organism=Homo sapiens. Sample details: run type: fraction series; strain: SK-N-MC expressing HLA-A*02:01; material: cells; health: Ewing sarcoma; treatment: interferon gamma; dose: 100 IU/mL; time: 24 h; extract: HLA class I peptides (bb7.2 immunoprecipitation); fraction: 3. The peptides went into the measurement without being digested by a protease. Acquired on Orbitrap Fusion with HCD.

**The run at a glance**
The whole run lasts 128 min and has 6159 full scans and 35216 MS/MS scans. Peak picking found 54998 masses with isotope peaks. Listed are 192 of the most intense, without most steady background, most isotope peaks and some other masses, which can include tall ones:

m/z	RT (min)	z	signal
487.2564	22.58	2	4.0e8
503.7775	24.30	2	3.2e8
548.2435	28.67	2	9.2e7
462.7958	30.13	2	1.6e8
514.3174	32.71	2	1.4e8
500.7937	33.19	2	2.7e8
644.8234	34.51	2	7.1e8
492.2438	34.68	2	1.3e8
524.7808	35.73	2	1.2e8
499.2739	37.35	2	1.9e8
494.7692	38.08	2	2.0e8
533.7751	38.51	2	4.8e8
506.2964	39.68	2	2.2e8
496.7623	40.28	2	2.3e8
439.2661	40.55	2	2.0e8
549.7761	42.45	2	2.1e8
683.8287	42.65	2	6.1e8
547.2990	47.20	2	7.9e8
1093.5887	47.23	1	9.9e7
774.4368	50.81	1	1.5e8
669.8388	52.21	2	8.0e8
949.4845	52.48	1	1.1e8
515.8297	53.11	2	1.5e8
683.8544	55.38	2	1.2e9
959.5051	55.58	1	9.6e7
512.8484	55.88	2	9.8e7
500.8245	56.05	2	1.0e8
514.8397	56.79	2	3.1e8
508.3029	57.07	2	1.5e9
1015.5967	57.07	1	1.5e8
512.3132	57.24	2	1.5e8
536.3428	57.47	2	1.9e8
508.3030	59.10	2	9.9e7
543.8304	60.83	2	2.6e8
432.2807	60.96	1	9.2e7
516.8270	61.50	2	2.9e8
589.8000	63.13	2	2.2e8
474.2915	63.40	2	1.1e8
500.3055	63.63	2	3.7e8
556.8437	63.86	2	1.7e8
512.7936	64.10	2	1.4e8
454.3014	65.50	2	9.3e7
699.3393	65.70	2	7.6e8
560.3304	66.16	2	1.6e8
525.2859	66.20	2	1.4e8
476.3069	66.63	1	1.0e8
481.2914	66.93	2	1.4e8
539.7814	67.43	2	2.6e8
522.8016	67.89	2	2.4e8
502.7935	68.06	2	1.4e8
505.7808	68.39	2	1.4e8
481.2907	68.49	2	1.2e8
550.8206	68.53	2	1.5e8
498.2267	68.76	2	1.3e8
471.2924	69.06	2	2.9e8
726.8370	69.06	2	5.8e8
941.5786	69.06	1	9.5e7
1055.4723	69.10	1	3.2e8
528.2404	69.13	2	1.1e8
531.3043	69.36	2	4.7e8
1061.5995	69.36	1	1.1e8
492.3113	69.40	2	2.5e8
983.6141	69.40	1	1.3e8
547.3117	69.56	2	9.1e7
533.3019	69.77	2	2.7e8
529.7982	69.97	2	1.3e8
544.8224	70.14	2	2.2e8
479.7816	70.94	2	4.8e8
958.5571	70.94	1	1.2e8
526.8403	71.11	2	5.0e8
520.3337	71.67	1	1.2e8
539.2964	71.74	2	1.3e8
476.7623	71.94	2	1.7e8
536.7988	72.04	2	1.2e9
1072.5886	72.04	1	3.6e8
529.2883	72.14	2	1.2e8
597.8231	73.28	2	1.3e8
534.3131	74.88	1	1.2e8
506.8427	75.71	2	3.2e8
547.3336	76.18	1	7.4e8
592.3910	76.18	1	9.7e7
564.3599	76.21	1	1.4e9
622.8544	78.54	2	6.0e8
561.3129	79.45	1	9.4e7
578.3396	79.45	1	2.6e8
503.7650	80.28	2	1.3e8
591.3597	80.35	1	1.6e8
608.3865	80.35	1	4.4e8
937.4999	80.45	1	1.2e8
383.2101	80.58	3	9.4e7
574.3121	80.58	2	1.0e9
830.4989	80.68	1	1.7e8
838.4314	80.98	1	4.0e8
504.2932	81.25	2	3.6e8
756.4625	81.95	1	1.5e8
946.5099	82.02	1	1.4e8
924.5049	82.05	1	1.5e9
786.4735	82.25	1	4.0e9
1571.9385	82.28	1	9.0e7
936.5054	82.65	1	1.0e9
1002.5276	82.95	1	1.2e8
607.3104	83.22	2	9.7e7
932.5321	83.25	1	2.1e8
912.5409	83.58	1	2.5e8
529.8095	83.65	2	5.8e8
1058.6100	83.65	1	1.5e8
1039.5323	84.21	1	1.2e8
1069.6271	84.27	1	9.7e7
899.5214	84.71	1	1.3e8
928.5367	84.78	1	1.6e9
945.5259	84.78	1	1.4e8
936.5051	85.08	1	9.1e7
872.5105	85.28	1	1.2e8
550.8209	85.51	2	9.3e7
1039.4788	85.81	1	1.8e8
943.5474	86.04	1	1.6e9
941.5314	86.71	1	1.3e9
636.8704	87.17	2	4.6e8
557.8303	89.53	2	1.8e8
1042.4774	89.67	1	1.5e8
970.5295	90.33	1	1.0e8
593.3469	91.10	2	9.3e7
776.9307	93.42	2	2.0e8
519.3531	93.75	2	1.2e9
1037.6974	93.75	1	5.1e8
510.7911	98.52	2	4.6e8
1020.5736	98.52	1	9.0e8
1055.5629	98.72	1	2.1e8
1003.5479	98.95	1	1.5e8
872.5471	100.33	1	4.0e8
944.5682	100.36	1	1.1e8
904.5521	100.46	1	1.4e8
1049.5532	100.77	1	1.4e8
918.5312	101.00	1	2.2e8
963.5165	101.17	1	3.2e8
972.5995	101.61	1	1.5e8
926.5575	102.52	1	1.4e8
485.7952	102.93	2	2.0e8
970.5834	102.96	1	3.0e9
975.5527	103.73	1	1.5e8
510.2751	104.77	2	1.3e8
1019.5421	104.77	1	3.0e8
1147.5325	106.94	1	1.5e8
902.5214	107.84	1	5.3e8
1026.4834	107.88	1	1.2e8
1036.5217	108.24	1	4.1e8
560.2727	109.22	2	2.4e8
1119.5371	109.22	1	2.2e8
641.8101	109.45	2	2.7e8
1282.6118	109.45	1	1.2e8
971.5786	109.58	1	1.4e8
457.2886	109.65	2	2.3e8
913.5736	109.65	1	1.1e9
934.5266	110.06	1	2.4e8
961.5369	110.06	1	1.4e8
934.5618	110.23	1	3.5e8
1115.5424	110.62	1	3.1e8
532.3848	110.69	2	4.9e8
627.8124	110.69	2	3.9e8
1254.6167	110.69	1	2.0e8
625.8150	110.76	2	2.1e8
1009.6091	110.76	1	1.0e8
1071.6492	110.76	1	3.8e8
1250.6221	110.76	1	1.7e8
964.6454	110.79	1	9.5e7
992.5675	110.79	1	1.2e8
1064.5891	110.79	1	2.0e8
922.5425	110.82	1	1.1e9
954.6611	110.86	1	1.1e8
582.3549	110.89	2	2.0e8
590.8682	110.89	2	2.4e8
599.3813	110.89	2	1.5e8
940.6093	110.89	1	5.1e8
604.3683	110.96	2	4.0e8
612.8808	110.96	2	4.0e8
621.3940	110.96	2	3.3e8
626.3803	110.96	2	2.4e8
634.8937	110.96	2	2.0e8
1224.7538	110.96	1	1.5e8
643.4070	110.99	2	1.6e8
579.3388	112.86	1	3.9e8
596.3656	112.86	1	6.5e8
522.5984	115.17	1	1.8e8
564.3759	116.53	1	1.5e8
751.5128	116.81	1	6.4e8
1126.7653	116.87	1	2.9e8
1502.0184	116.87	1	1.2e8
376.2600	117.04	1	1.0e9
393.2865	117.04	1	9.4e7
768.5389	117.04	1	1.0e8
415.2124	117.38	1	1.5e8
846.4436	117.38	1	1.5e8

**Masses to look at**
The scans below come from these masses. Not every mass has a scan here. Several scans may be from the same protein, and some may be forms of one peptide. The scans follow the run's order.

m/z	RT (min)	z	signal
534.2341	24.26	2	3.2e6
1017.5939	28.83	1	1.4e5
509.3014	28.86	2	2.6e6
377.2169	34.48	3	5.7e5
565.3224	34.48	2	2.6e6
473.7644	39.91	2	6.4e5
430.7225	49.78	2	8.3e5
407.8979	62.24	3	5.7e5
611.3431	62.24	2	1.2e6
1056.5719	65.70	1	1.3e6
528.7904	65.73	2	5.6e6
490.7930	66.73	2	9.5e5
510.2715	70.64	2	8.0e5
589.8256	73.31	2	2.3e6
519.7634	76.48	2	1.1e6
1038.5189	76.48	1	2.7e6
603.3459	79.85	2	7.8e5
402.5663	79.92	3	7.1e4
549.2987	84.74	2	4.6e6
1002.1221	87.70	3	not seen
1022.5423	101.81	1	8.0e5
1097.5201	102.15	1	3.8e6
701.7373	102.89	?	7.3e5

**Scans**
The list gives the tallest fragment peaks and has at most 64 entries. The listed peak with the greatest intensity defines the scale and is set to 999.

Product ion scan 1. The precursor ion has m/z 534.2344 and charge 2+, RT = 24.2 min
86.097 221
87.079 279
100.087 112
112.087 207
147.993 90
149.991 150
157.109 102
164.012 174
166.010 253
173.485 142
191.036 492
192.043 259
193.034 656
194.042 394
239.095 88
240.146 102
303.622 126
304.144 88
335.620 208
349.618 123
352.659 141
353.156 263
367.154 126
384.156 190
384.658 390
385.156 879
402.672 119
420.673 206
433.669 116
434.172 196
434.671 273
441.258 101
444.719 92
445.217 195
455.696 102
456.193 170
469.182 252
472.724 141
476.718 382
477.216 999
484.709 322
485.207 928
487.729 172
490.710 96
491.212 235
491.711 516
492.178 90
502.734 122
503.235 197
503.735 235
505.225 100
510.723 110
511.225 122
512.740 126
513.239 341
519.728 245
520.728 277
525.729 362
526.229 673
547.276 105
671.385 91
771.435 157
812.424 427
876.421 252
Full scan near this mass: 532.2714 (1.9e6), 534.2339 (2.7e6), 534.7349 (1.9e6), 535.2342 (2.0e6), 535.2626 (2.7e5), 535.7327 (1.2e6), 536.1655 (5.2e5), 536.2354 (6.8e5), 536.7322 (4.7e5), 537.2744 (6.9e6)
Top candidate: unidentified

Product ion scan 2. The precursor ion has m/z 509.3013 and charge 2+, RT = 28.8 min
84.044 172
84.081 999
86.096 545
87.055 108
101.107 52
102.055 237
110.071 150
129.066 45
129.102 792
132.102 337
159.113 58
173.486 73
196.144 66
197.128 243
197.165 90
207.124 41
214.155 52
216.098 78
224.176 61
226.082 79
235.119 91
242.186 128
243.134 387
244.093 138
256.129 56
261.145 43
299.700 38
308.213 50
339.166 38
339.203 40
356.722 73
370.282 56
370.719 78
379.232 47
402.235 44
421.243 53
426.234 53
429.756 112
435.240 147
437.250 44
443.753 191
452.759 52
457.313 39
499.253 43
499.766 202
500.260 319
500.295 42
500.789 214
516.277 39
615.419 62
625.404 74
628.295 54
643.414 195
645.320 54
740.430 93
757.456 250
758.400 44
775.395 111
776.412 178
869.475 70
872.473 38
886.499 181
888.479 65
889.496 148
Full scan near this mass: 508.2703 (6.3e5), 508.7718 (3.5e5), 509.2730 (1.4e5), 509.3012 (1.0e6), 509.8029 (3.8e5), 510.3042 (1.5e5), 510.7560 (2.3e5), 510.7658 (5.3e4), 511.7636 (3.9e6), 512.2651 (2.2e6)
Top candidate: KLKSSVNEL
Match confidence: almost certain
Fragment ions: imm K-NH3 84.081; imm L/I 86.096; y2-H2O 243.134; y1 132.102; b7 757.456; imm E 102.055; p-NH3²⁺ 500.789; b6 643.414; b8²⁺ 443.753; b8 886.499; y7 776.412; imm E-H2O 84.044; y8 889.496; b8-NH3²⁺ 435.240; int(NE) 244.093; b2 242.186; imm N 87.055; b7-NH3 740.430; int(NE-H2O) 226.082; b7-NH3²⁺ 370.719; int(NE-CO) 216.098; b6-H2O 625.404; b8-NH3 869.475; a6 615.419; b2-H2O 224.176; b3 370.282; a1 101.107; b7²⁺ 379.232; int(KSSV) 402.235; y7-H2O 758.400; y2 261.145; p-H2O²⁺ 500.295; b4 457.313; y8-NH3 872.473

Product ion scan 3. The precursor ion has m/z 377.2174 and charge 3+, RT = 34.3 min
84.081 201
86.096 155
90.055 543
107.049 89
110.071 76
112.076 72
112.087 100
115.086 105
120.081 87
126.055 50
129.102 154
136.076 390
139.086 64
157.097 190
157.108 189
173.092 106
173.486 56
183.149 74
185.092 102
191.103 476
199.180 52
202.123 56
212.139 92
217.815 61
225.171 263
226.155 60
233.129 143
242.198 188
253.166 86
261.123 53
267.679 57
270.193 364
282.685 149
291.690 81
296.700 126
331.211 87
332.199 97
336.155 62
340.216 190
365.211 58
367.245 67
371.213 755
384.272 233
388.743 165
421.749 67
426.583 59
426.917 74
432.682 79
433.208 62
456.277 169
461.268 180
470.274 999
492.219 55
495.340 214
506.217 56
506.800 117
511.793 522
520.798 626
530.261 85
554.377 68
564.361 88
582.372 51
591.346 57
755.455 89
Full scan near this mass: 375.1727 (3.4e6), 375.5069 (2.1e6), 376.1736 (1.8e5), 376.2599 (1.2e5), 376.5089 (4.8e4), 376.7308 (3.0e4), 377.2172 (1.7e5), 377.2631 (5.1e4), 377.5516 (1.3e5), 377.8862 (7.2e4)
Top candidate: RLPKSPPYTA
Match confidence: almost certain
Fragment ions: b8²⁺ 470.274; p-H2O³⁺ 371.213; b9²⁺ 520.798; y1 90.055; b9-H2O²⁺ 511.793; y2 191.103; imm Y 136.076; b2 270.193; b4 495.340; imm K-NH3 84.081; int(SP-CO) 157.097; b6²⁺ 340.216; a2 242.198; b8-H2O²⁺ 461.268; b7²⁺ 388.743; imm L/I 86.096; b5-H2O²⁺ 282.685; int(PY-CO) 233.129; y2-H2O 173.092; int(SP) 185.092; imm R-NH3 112.087; b5-H2O 564.361; b6-H2O²⁺ 331.211; b2-NH3 253.166; y5-H2O 530.261; b5²⁺ 291.690; a5 554.377; b3 367.245; y3-H2O 336.155; y4-H2O 433.208; int(PK) 226.155; int(PY) 261.123; b5 582.372

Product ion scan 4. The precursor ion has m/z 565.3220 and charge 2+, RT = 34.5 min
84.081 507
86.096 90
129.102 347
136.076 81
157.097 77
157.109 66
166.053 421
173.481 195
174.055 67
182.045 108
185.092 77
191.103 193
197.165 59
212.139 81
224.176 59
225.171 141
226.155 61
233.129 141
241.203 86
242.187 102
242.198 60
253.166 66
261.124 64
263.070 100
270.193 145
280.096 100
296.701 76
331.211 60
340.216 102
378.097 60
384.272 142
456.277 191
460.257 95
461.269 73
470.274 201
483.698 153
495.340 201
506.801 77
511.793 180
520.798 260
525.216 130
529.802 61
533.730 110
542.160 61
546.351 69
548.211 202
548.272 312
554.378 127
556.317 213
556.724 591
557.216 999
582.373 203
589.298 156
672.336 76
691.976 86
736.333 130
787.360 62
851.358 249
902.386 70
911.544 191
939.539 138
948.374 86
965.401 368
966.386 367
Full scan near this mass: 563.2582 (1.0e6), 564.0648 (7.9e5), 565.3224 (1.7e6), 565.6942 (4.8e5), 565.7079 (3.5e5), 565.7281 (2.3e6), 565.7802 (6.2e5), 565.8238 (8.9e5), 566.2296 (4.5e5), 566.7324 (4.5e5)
Same neutral mass as scan 3, at another charge and at about the same time. The peaks in common include scan 3's b2, b4, b5, b6²⁺, b8²⁺, b9²⁺ and y2.
Top candidate: RLPKSPPYTA
Match confidence: almost certain
Fragment ions: imm K-NH3 84.081; y5 548.272; b9²⁺ 520.798; p-H2O²⁺ 556.317; b5 582.373; b4 495.340; b8²⁺ 470.274; y2 191.103; a8 911.544; b9-H2O²⁺ 511.793; b2 270.193; b8 939.539; a5 554.378; b6²⁺ 340.216; imm L/I 86.096; imm Y 136.076; b8-H2O²⁺ 461.269; b2-NH3 253.166; a2 242.198; b6-H2O²⁺ 331.211

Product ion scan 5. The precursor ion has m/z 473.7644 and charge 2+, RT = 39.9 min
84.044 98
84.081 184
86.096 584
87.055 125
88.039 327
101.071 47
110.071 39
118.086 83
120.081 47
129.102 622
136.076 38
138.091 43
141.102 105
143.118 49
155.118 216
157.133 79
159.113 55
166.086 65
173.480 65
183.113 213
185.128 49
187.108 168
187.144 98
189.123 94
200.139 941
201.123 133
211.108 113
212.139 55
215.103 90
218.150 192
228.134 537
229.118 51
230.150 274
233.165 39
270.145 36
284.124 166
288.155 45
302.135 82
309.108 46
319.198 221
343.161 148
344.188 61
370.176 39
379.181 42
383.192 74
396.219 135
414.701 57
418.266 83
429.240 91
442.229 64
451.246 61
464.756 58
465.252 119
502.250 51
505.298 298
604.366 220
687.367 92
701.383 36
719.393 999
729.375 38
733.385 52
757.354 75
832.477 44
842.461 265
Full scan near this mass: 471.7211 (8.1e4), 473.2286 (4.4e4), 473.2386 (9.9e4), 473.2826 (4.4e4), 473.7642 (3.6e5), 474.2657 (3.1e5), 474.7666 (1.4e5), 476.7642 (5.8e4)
Top candidate: NLDVSVTKA
Match confidence: almost certain
Fragment ions: y7 719.393; a2 200.139; imm L/I 86.096; b2 228.134; imm D 88.039; y5 505.298; int(TK) 230.150; y3 319.198; y6 604.366; y2 218.150; imm K-NH3 84.081; int(VS) 187.108; int(DVS-H2O) 284.124; b3 343.161; y2-NH3 201.123; a1 87.055; p-NH3²⁺ 465.252; b2-NH3 211.108; b8²⁺ 429.240; int(DV) 215.103; y4 418.266; int(DVS) 302.135; b4 442.229; p-H2O²⁺ 464.756; int(TK-H2O) 212.139; int(VS-CO) 159.113; int(LD) 229.118; int(SVT) 288.155; y8 832.477; b7 729.375; y7-H2O 701.383; int(SVT-H2O) 270.145

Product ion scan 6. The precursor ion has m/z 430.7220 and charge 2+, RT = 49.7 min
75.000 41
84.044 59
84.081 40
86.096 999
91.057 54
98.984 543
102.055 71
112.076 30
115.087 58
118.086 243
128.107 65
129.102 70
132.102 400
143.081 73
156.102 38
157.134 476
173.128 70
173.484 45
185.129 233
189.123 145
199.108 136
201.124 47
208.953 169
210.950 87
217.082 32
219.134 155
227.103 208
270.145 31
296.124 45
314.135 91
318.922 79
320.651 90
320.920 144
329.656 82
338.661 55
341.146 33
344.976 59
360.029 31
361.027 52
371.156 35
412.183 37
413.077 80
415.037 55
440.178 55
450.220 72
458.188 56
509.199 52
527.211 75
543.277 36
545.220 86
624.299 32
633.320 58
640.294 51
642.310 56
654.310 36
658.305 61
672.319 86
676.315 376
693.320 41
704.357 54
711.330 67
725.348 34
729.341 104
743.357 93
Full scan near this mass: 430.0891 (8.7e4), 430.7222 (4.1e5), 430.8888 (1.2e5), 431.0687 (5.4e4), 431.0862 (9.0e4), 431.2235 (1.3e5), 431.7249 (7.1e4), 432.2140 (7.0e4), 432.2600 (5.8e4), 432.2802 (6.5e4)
Top candidate: PESGSSLAL
Match confidence: highly likely
Fragment ions: imm L/I 86.096; y1 132.102; y2-H2O 185.129; b2 227.103; a2 199.108; b8 729.341; b3 314.135; b6 545.220; b6-H2O 527.211; imm E 102.055; b8-H2O 711.330; b7 658.305; imm E-H2O 84.044; b5 458.188; b5-H2O 440.178; b7-H2O 640.294; b3-H2O 296.124; b4 371.156

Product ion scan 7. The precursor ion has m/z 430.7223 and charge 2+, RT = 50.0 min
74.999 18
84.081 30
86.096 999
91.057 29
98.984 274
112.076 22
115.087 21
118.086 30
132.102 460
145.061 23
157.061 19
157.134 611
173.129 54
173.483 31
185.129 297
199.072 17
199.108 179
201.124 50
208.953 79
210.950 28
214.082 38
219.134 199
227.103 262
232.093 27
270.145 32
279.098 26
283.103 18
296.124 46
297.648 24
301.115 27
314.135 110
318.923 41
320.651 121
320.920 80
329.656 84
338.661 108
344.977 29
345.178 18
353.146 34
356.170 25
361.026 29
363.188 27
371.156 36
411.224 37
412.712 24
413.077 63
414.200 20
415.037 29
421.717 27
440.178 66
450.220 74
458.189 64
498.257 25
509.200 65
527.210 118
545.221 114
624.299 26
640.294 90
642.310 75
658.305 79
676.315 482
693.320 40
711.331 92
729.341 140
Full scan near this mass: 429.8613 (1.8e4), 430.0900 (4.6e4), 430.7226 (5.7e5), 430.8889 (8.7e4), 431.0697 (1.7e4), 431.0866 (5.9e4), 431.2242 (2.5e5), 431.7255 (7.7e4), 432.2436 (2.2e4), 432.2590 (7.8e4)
Same precursor as scan 6 and at about the same time. Shared peaks include scan 6's b2, b3, b4, b5, b6, b7, b8 and y1.
Top candidate: PESGSSLAL
Match confidence: about even
Could also be: ALPESGSSL - less likely
Different peptides fit this precursor.
Fragment ions (first sequence): imm L/I 86.096; y1 132.102; y2-H2O 185.129; b2 227.103; a2 199.108; b8 729.341; b6-H2O 527.210; b6 545.221; b3 314.135; b8-H2O 711.331; b7-H2O 640.294; b7 658.305; b5-H2O 440.178; b5 458.189; int(SL-CO) 173.129; int(SL) 201.124; b3-H2O 296.124; int(SGS-H2O) 214.082; b4 371.156; b4-H2O 353.146; int(SGS) 232.093; p-H2O²⁺ 421.717; int(SG) 145.061; int(GSSL) 345.178

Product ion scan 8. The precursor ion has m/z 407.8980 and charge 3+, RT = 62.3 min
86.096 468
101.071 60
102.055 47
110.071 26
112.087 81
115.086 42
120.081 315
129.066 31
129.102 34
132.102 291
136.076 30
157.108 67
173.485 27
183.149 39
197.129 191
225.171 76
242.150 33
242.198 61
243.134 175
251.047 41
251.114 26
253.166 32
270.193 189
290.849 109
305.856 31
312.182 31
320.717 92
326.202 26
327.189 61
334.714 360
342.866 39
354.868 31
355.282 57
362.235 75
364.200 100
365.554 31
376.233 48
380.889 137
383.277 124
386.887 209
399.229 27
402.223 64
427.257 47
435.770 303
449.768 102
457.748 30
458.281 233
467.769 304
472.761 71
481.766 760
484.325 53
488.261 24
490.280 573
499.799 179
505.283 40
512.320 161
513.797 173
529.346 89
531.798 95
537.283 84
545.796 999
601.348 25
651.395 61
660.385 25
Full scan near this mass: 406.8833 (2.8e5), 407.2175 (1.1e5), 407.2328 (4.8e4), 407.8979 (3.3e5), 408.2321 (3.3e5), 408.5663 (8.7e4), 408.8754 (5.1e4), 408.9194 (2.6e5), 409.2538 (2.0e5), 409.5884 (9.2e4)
Top candidate: RLLERM[Oxidation]FQL
Match confidence: almost certain
Fragment ions: b8²⁺ 545.796; b7²⁺ 481.766; imm L/I 86.096; b5²⁺ 334.714; imm F 120.081; y1 132.102; b2 270.193; y2-NH3 243.134; b4 512.320; b3 383.277; b8-NH3²⁺ 537.283; imm R-NH3 112.087; b7-H2O²⁺ 472.761; p-NH3³⁺ 402.223; b5-NH3 651.395; a2 242.198; imm Q 101.071; a3 355.282; a4 484.325; imm E 102.055; y2-H2O 242.150; b2-NH3 253.166; b6-H2O²⁺ 399.229; b5-NH3²⁺ 326.202

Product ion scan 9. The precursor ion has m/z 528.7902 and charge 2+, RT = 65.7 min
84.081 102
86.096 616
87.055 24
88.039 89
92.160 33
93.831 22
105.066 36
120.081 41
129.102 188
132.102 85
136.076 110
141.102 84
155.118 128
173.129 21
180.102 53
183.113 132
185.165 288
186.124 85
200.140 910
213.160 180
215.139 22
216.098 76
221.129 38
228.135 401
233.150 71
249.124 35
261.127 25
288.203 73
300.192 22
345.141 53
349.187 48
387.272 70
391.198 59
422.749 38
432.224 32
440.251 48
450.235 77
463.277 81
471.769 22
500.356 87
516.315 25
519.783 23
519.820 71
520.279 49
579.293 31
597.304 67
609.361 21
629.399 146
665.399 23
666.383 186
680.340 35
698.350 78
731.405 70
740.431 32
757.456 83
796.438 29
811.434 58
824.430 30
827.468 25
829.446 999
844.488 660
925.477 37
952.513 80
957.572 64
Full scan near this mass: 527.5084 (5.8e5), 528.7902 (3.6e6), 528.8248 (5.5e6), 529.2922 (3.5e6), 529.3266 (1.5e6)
Top candidate: NIYGKTFTL
Match confidence: almost certain
Fragment ions: y7 829.446; a2 200.140; imm L/I 86.096; b2 228.135; y6 666.383; imm Y 136.076; imm K-NH3 84.081; int(GK) 186.124; y1 132.102; int(YGKT) 450.235; y2 233.150; b3 391.198; y7-H2O 811.434; p-NH3²⁺ 520.279; int(YGK) 349.187; imm F 120.081; int(TF-CO) 221.129; b8 925.477; int(TF) 249.124; b7 824.430; a7 796.438; a1 87.055; p-H2O²⁺ 519.783; y8²⁺ 471.769; y2-H2O 215.139; y5 609.361
Looks chimeric with: VLSQEIVRL, 2+, precursor 528.83. Ions: b2 213.160; y2 288.203; b3 300.192; y3 387.272; y4 500.356; y5 629.399; y6 757.456; y7 844.488; y8 957.572

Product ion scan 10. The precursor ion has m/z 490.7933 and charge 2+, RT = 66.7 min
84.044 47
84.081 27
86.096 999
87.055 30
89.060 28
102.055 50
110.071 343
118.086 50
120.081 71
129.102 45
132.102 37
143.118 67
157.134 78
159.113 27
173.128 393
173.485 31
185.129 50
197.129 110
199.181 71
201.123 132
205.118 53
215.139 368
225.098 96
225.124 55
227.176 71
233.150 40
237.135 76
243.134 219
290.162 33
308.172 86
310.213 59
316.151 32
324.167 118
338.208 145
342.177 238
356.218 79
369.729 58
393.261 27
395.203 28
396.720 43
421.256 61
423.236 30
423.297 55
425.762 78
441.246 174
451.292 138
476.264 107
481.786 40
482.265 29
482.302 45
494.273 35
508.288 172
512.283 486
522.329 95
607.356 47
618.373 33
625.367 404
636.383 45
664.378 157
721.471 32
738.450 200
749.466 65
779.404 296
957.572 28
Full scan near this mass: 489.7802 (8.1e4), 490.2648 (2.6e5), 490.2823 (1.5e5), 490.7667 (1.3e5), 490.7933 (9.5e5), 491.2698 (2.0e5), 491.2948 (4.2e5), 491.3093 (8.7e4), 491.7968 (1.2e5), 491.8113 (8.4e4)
Top candidate: ELILAVHSV
Match confidence: almost certain
Fragment ions: imm L/I 86.096; y5 512.283; y6 625.367; a2 215.139; imm H 110.071; y3 342.177; b2 243.134; y7 738.450; y4 441.246; b3-H2O 338.208; b4-H2O 451.292; y3-H2O 324.167; int(HS) 225.098; b5-H2O 522.329; int(AVH) 308.172; b3 356.218; int(LA-CO) 157.134; int(VH) 237.135; int(LI) 227.176; int(LI-CO) 199.181; int(LAVH) 421.256; y7²⁺ 369.729; b2-H2O 225.124; y2 205.118; y1 118.086; a1 102.055; int(LA) 185.129; y6-H2O 607.356; imm E-H2O 84.044; p-H2O²⁺ 481.786; y5-H2O 494.273; y4-H2O 423.236; int(AVHS) 395.203

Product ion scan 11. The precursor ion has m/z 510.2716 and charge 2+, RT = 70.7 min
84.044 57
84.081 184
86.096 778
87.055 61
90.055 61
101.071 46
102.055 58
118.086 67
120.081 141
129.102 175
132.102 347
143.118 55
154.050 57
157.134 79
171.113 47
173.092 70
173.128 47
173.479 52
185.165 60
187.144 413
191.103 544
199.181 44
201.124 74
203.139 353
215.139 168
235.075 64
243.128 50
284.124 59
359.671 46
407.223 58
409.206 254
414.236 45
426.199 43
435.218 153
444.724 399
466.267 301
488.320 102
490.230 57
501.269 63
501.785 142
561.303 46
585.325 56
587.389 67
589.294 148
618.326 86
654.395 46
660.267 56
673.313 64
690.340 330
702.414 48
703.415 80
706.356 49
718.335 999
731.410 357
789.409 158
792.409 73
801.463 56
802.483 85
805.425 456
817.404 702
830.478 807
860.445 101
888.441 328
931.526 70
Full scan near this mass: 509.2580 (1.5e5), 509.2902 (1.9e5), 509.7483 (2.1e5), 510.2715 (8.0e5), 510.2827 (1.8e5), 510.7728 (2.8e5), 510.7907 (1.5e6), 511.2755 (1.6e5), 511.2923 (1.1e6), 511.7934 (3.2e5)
Top candidate: RMFPGEVAL
Match confidence: almost certain
Fragment ions: b6 718.335; imm L/I 86.096; b7 817.404; b8²⁺ 444.724; y2 203.139; y1 132.102; a6 690.340; b8 888.441; b7²⁺ 409.206; a7 789.409; b3 435.218; b5 589.294; imm F 120.081; a8 860.445; p-H2O²⁺ 501.269; int(PGE) 284.124; imm E 102.055; a3 407.223; imm E-H2O 84.044; y6 585.325; int(VA-CO) 143.118; int(VA) 171.113; b6²⁺ 359.671
Looks chimeric with: TLCDVTLRV, 2+, precursor 510.28. Ions: y1 118.086; b2 215.139; y4 488.320; y5 587.389; y6 702.414; y7 805.425

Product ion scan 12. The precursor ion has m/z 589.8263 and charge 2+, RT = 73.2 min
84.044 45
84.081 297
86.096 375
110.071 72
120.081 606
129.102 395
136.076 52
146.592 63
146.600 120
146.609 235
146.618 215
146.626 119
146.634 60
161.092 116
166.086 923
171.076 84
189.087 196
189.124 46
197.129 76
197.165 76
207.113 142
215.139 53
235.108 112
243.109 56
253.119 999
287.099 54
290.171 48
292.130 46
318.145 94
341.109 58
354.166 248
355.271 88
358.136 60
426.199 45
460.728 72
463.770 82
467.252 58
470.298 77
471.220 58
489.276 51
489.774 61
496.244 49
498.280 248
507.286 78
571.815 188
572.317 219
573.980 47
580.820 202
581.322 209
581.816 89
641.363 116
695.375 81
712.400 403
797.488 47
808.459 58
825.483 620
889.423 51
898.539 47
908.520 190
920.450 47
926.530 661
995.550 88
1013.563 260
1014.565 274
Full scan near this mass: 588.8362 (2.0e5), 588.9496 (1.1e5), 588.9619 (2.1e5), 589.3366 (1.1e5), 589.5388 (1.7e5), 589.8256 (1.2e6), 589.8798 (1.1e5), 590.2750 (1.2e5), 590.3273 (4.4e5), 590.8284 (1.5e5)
Top candidate: KLLDNGALTSF
Match confidence: almost certain
Fragment ions: y2 253.119; y1 166.086; b9 926.530; b8 825.483; imm F 120.081; b7 712.400; imm L/I 86.096; imm K-NH3 84.081; b10+i 1014.565; b10 1013.563; y3 354.166; b10-H2O²⁺ 498.280; p-H2O²⁺+i 581.322; p-H2O²⁺ 580.820; int(TS) 189.087; b9-H2O 908.520; int(TS-CO) 161.092; b6 641.363; y2-H2O 235.108; b3 355.271; b10-H2O 995.550; int(TS-H2O) 171.076; b9²⁺ 463.770; b7-NH3 695.375; b10²⁺ 507.286; b4 470.298; int(LT-H2O) 197.129; int(DNGA) 358.136; y4 467.252; b8-NH3 808.459; int(NGA) 243.109; int(DNG) 287.099; int(LT) 215.139; a8 797.488; a9 898.539

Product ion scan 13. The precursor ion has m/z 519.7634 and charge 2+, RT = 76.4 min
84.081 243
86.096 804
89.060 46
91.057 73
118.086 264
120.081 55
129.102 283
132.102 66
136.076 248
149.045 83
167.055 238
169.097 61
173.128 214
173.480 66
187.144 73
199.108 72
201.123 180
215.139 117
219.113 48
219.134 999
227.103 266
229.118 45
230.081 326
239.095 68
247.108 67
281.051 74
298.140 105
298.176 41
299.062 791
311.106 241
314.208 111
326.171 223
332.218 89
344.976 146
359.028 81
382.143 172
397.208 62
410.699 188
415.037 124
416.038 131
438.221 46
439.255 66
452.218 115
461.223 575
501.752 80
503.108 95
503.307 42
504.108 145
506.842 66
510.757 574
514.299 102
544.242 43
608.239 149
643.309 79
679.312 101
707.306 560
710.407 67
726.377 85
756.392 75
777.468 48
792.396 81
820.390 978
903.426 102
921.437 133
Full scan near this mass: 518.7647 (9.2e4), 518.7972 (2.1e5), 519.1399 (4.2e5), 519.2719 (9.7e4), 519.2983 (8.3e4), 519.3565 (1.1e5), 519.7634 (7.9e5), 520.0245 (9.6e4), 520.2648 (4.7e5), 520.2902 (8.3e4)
Top candidate: YM[Oxidation]APEVLTV
Match confidence: almost certain
Fragment ions: y2 219.134; b7 820.390; imm L/I 86.096; p-H2O²⁺ 510.757; b6 707.306; int(PE) 227.103; y1 118.086; imm Y 136.076; b2 311.106; int(PEV) 326.171; y2-H2O 201.123; b3 382.143; b5 608.239; b8 921.437; int(LT) 215.139; y3-H2O 314.208; int(APE) 298.140; b8-H2O 903.426; a6 679.312; y3 332.218; a7 792.396; b6-CH4SO 643.309; b7-CH4SO 756.392; int(LT-CO) 187.144; int(PE-CO) 199.108; y7-H2O 710.407; b2-CH4SO 247.108; int(PEVL) 439.255; int(APEV) 397.208; int(AP) 169.097; int(EV) 229.118; b5-CH4SO 544.242

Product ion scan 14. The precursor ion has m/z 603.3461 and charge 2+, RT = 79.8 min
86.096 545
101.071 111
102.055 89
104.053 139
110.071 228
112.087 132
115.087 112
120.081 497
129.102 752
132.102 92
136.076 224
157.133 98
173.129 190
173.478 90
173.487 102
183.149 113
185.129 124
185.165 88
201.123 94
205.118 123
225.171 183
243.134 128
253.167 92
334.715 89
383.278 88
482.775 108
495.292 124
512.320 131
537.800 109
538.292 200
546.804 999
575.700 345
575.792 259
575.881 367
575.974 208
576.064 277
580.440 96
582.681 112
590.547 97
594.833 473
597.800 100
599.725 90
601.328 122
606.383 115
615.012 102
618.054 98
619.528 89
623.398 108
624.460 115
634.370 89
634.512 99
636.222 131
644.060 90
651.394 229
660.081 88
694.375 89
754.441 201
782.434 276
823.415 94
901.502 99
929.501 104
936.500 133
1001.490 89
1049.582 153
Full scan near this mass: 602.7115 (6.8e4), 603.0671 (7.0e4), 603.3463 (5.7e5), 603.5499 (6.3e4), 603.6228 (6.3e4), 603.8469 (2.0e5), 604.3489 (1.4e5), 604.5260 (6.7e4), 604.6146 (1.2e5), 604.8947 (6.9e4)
Compared with scan 8, the neutral mass is about 15.99 Da lighter. The peaks in common include scan 8's b3, b4, b5²⁺ and y1. Moved by the same mass, divided by the ion's charge: that scan's b8²⁺ to 537.800.
Top candidate: RLLERMFQL
Match confidence: almost certain
Fragment ions: imm L/I 86.096; imm F 120.081; p-NH3²⁺ 594.833; b6-NH3 782.434; b5-NH3 651.394; y8 1049.582; imm M 104.053; y7 936.500; imm R-NH3 112.087; b4 512.320; y2-NH3 243.134; b4-NH3 495.292; imm Q 101.071; b8²⁺ 537.800; b7-NH3 929.501; y6 823.415; y1 132.102; b2-NH3 253.167; b5²⁺ 334.715; imm E 102.055; y5 694.375; b3 383.278

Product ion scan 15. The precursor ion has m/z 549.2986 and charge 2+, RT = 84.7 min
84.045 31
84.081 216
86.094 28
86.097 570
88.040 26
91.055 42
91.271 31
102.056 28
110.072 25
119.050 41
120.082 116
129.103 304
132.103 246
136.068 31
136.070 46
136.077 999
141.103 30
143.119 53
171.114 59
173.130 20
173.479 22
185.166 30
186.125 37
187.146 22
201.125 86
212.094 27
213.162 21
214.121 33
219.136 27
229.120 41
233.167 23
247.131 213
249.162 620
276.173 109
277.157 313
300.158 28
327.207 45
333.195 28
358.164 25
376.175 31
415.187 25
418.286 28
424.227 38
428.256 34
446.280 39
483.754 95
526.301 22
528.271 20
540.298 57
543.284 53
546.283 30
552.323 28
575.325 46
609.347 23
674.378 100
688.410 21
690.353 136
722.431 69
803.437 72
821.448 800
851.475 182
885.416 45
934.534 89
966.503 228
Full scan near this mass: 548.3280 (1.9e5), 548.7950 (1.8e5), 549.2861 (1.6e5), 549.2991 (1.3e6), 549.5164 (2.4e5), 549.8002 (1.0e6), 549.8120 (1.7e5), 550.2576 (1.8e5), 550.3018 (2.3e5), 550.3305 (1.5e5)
Top candidate: YLFKGLEDL
Match confidence: almost certain
Fragment ions: imm Y 136.077; y7 821.448; a2 249.162; imm L/I 86.097; b2 277.157; y1 132.103; b8 966.503; imm K-NH3 84.081; y2 247.131; b7 851.475; imm F 120.082; int(FK) 276.173; y6 674.378; b8²⁺ 483.754; y8 934.534; y7-H2O 803.437; b6 722.431; int(GL) 171.114; p-H2O²⁺ 540.298; int(GL-CO) 143.119; y2-H2O 229.120; int(LFKG) 446.280; b3 424.227; int(KG) 186.125; int(KGLE) 428.256; imm E-H2O 84.045; y3 376.175; y5 546.283; int(GLE) 300.158; imm E 102.056; int(FKG) 333.195; b4 552.323; imm D 88.040; int(GLED) 415.187; y3-H2O 358.164; b5 609.347; y5-H2O 528.271

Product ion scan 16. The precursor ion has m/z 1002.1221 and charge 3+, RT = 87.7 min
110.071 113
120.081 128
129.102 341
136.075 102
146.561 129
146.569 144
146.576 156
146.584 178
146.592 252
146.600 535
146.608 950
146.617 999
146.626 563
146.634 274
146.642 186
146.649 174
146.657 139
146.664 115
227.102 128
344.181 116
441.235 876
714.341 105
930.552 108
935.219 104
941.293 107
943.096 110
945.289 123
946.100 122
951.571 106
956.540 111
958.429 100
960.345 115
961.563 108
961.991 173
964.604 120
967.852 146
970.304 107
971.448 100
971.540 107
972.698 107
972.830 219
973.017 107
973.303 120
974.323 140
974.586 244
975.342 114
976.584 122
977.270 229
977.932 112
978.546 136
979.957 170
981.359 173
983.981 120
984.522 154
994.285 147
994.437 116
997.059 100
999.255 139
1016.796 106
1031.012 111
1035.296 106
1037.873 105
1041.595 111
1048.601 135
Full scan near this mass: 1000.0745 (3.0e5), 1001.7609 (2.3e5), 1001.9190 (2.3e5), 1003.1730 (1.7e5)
Top candidate: unknown

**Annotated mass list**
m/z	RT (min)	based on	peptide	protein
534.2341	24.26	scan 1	unknown	-
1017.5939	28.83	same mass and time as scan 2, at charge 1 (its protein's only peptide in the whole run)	KLKSSVNEL	EEA1 (rests on one peptide)
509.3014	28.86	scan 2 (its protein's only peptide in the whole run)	KLKSSVNEL	EEA1 (rests on one peptide)
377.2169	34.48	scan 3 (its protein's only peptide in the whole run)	RLPKSPPYTA	EIF4B (rests on one peptide)
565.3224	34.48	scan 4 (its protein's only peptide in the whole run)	RLPKSPPYTA	EIF4B (rests on one peptide)
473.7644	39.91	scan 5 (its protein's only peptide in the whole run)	NLDVSVTKA	PRKAG1 (rests on one peptide)
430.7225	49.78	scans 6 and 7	PESGSSLAL	-
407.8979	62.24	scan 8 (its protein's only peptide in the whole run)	RLLERM[Oxidation]FQL	GPC6 (rests on one peptide)
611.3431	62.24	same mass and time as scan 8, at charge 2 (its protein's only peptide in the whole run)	RLLERM[Oxidation]FQL	GPC6 (rests on one peptide)
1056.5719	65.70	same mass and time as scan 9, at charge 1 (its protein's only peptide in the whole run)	NIYGKTFTL	ZNF382 (rests on one peptide)
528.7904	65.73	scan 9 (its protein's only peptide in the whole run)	NIYGKTFTL	ZNF382 (rests on one peptide)
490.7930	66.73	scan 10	ELILAVHSV	CIT
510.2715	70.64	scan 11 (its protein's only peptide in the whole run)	RMFPGEVAL	PIGQ (rests on one peptide)
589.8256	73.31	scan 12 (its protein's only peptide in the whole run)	KLLDNGALTSF	LRP1 (rests on one peptide)
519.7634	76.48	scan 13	YM[Oxidation]APEVLTV	CIT
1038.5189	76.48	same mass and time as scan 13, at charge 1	YM[Oxidation]APEVLTV	CIT
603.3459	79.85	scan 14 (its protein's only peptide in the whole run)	RLLERMFQL	GPC6 (rests on one peptide)
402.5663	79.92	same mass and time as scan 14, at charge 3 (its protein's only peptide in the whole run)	RLLERMFQL	GPC6 (rests on one peptide)
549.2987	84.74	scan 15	YLFKGLEDL	SMG1
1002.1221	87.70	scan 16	unknown	-
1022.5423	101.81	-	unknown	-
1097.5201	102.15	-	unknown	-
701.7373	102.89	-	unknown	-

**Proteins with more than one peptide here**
- Scans 10 and 13: 2 peptides of Citron Rho-interacting kinase (CIT, O14578). These scans cover residues 204-212 and 263-271 of its 2027 residues.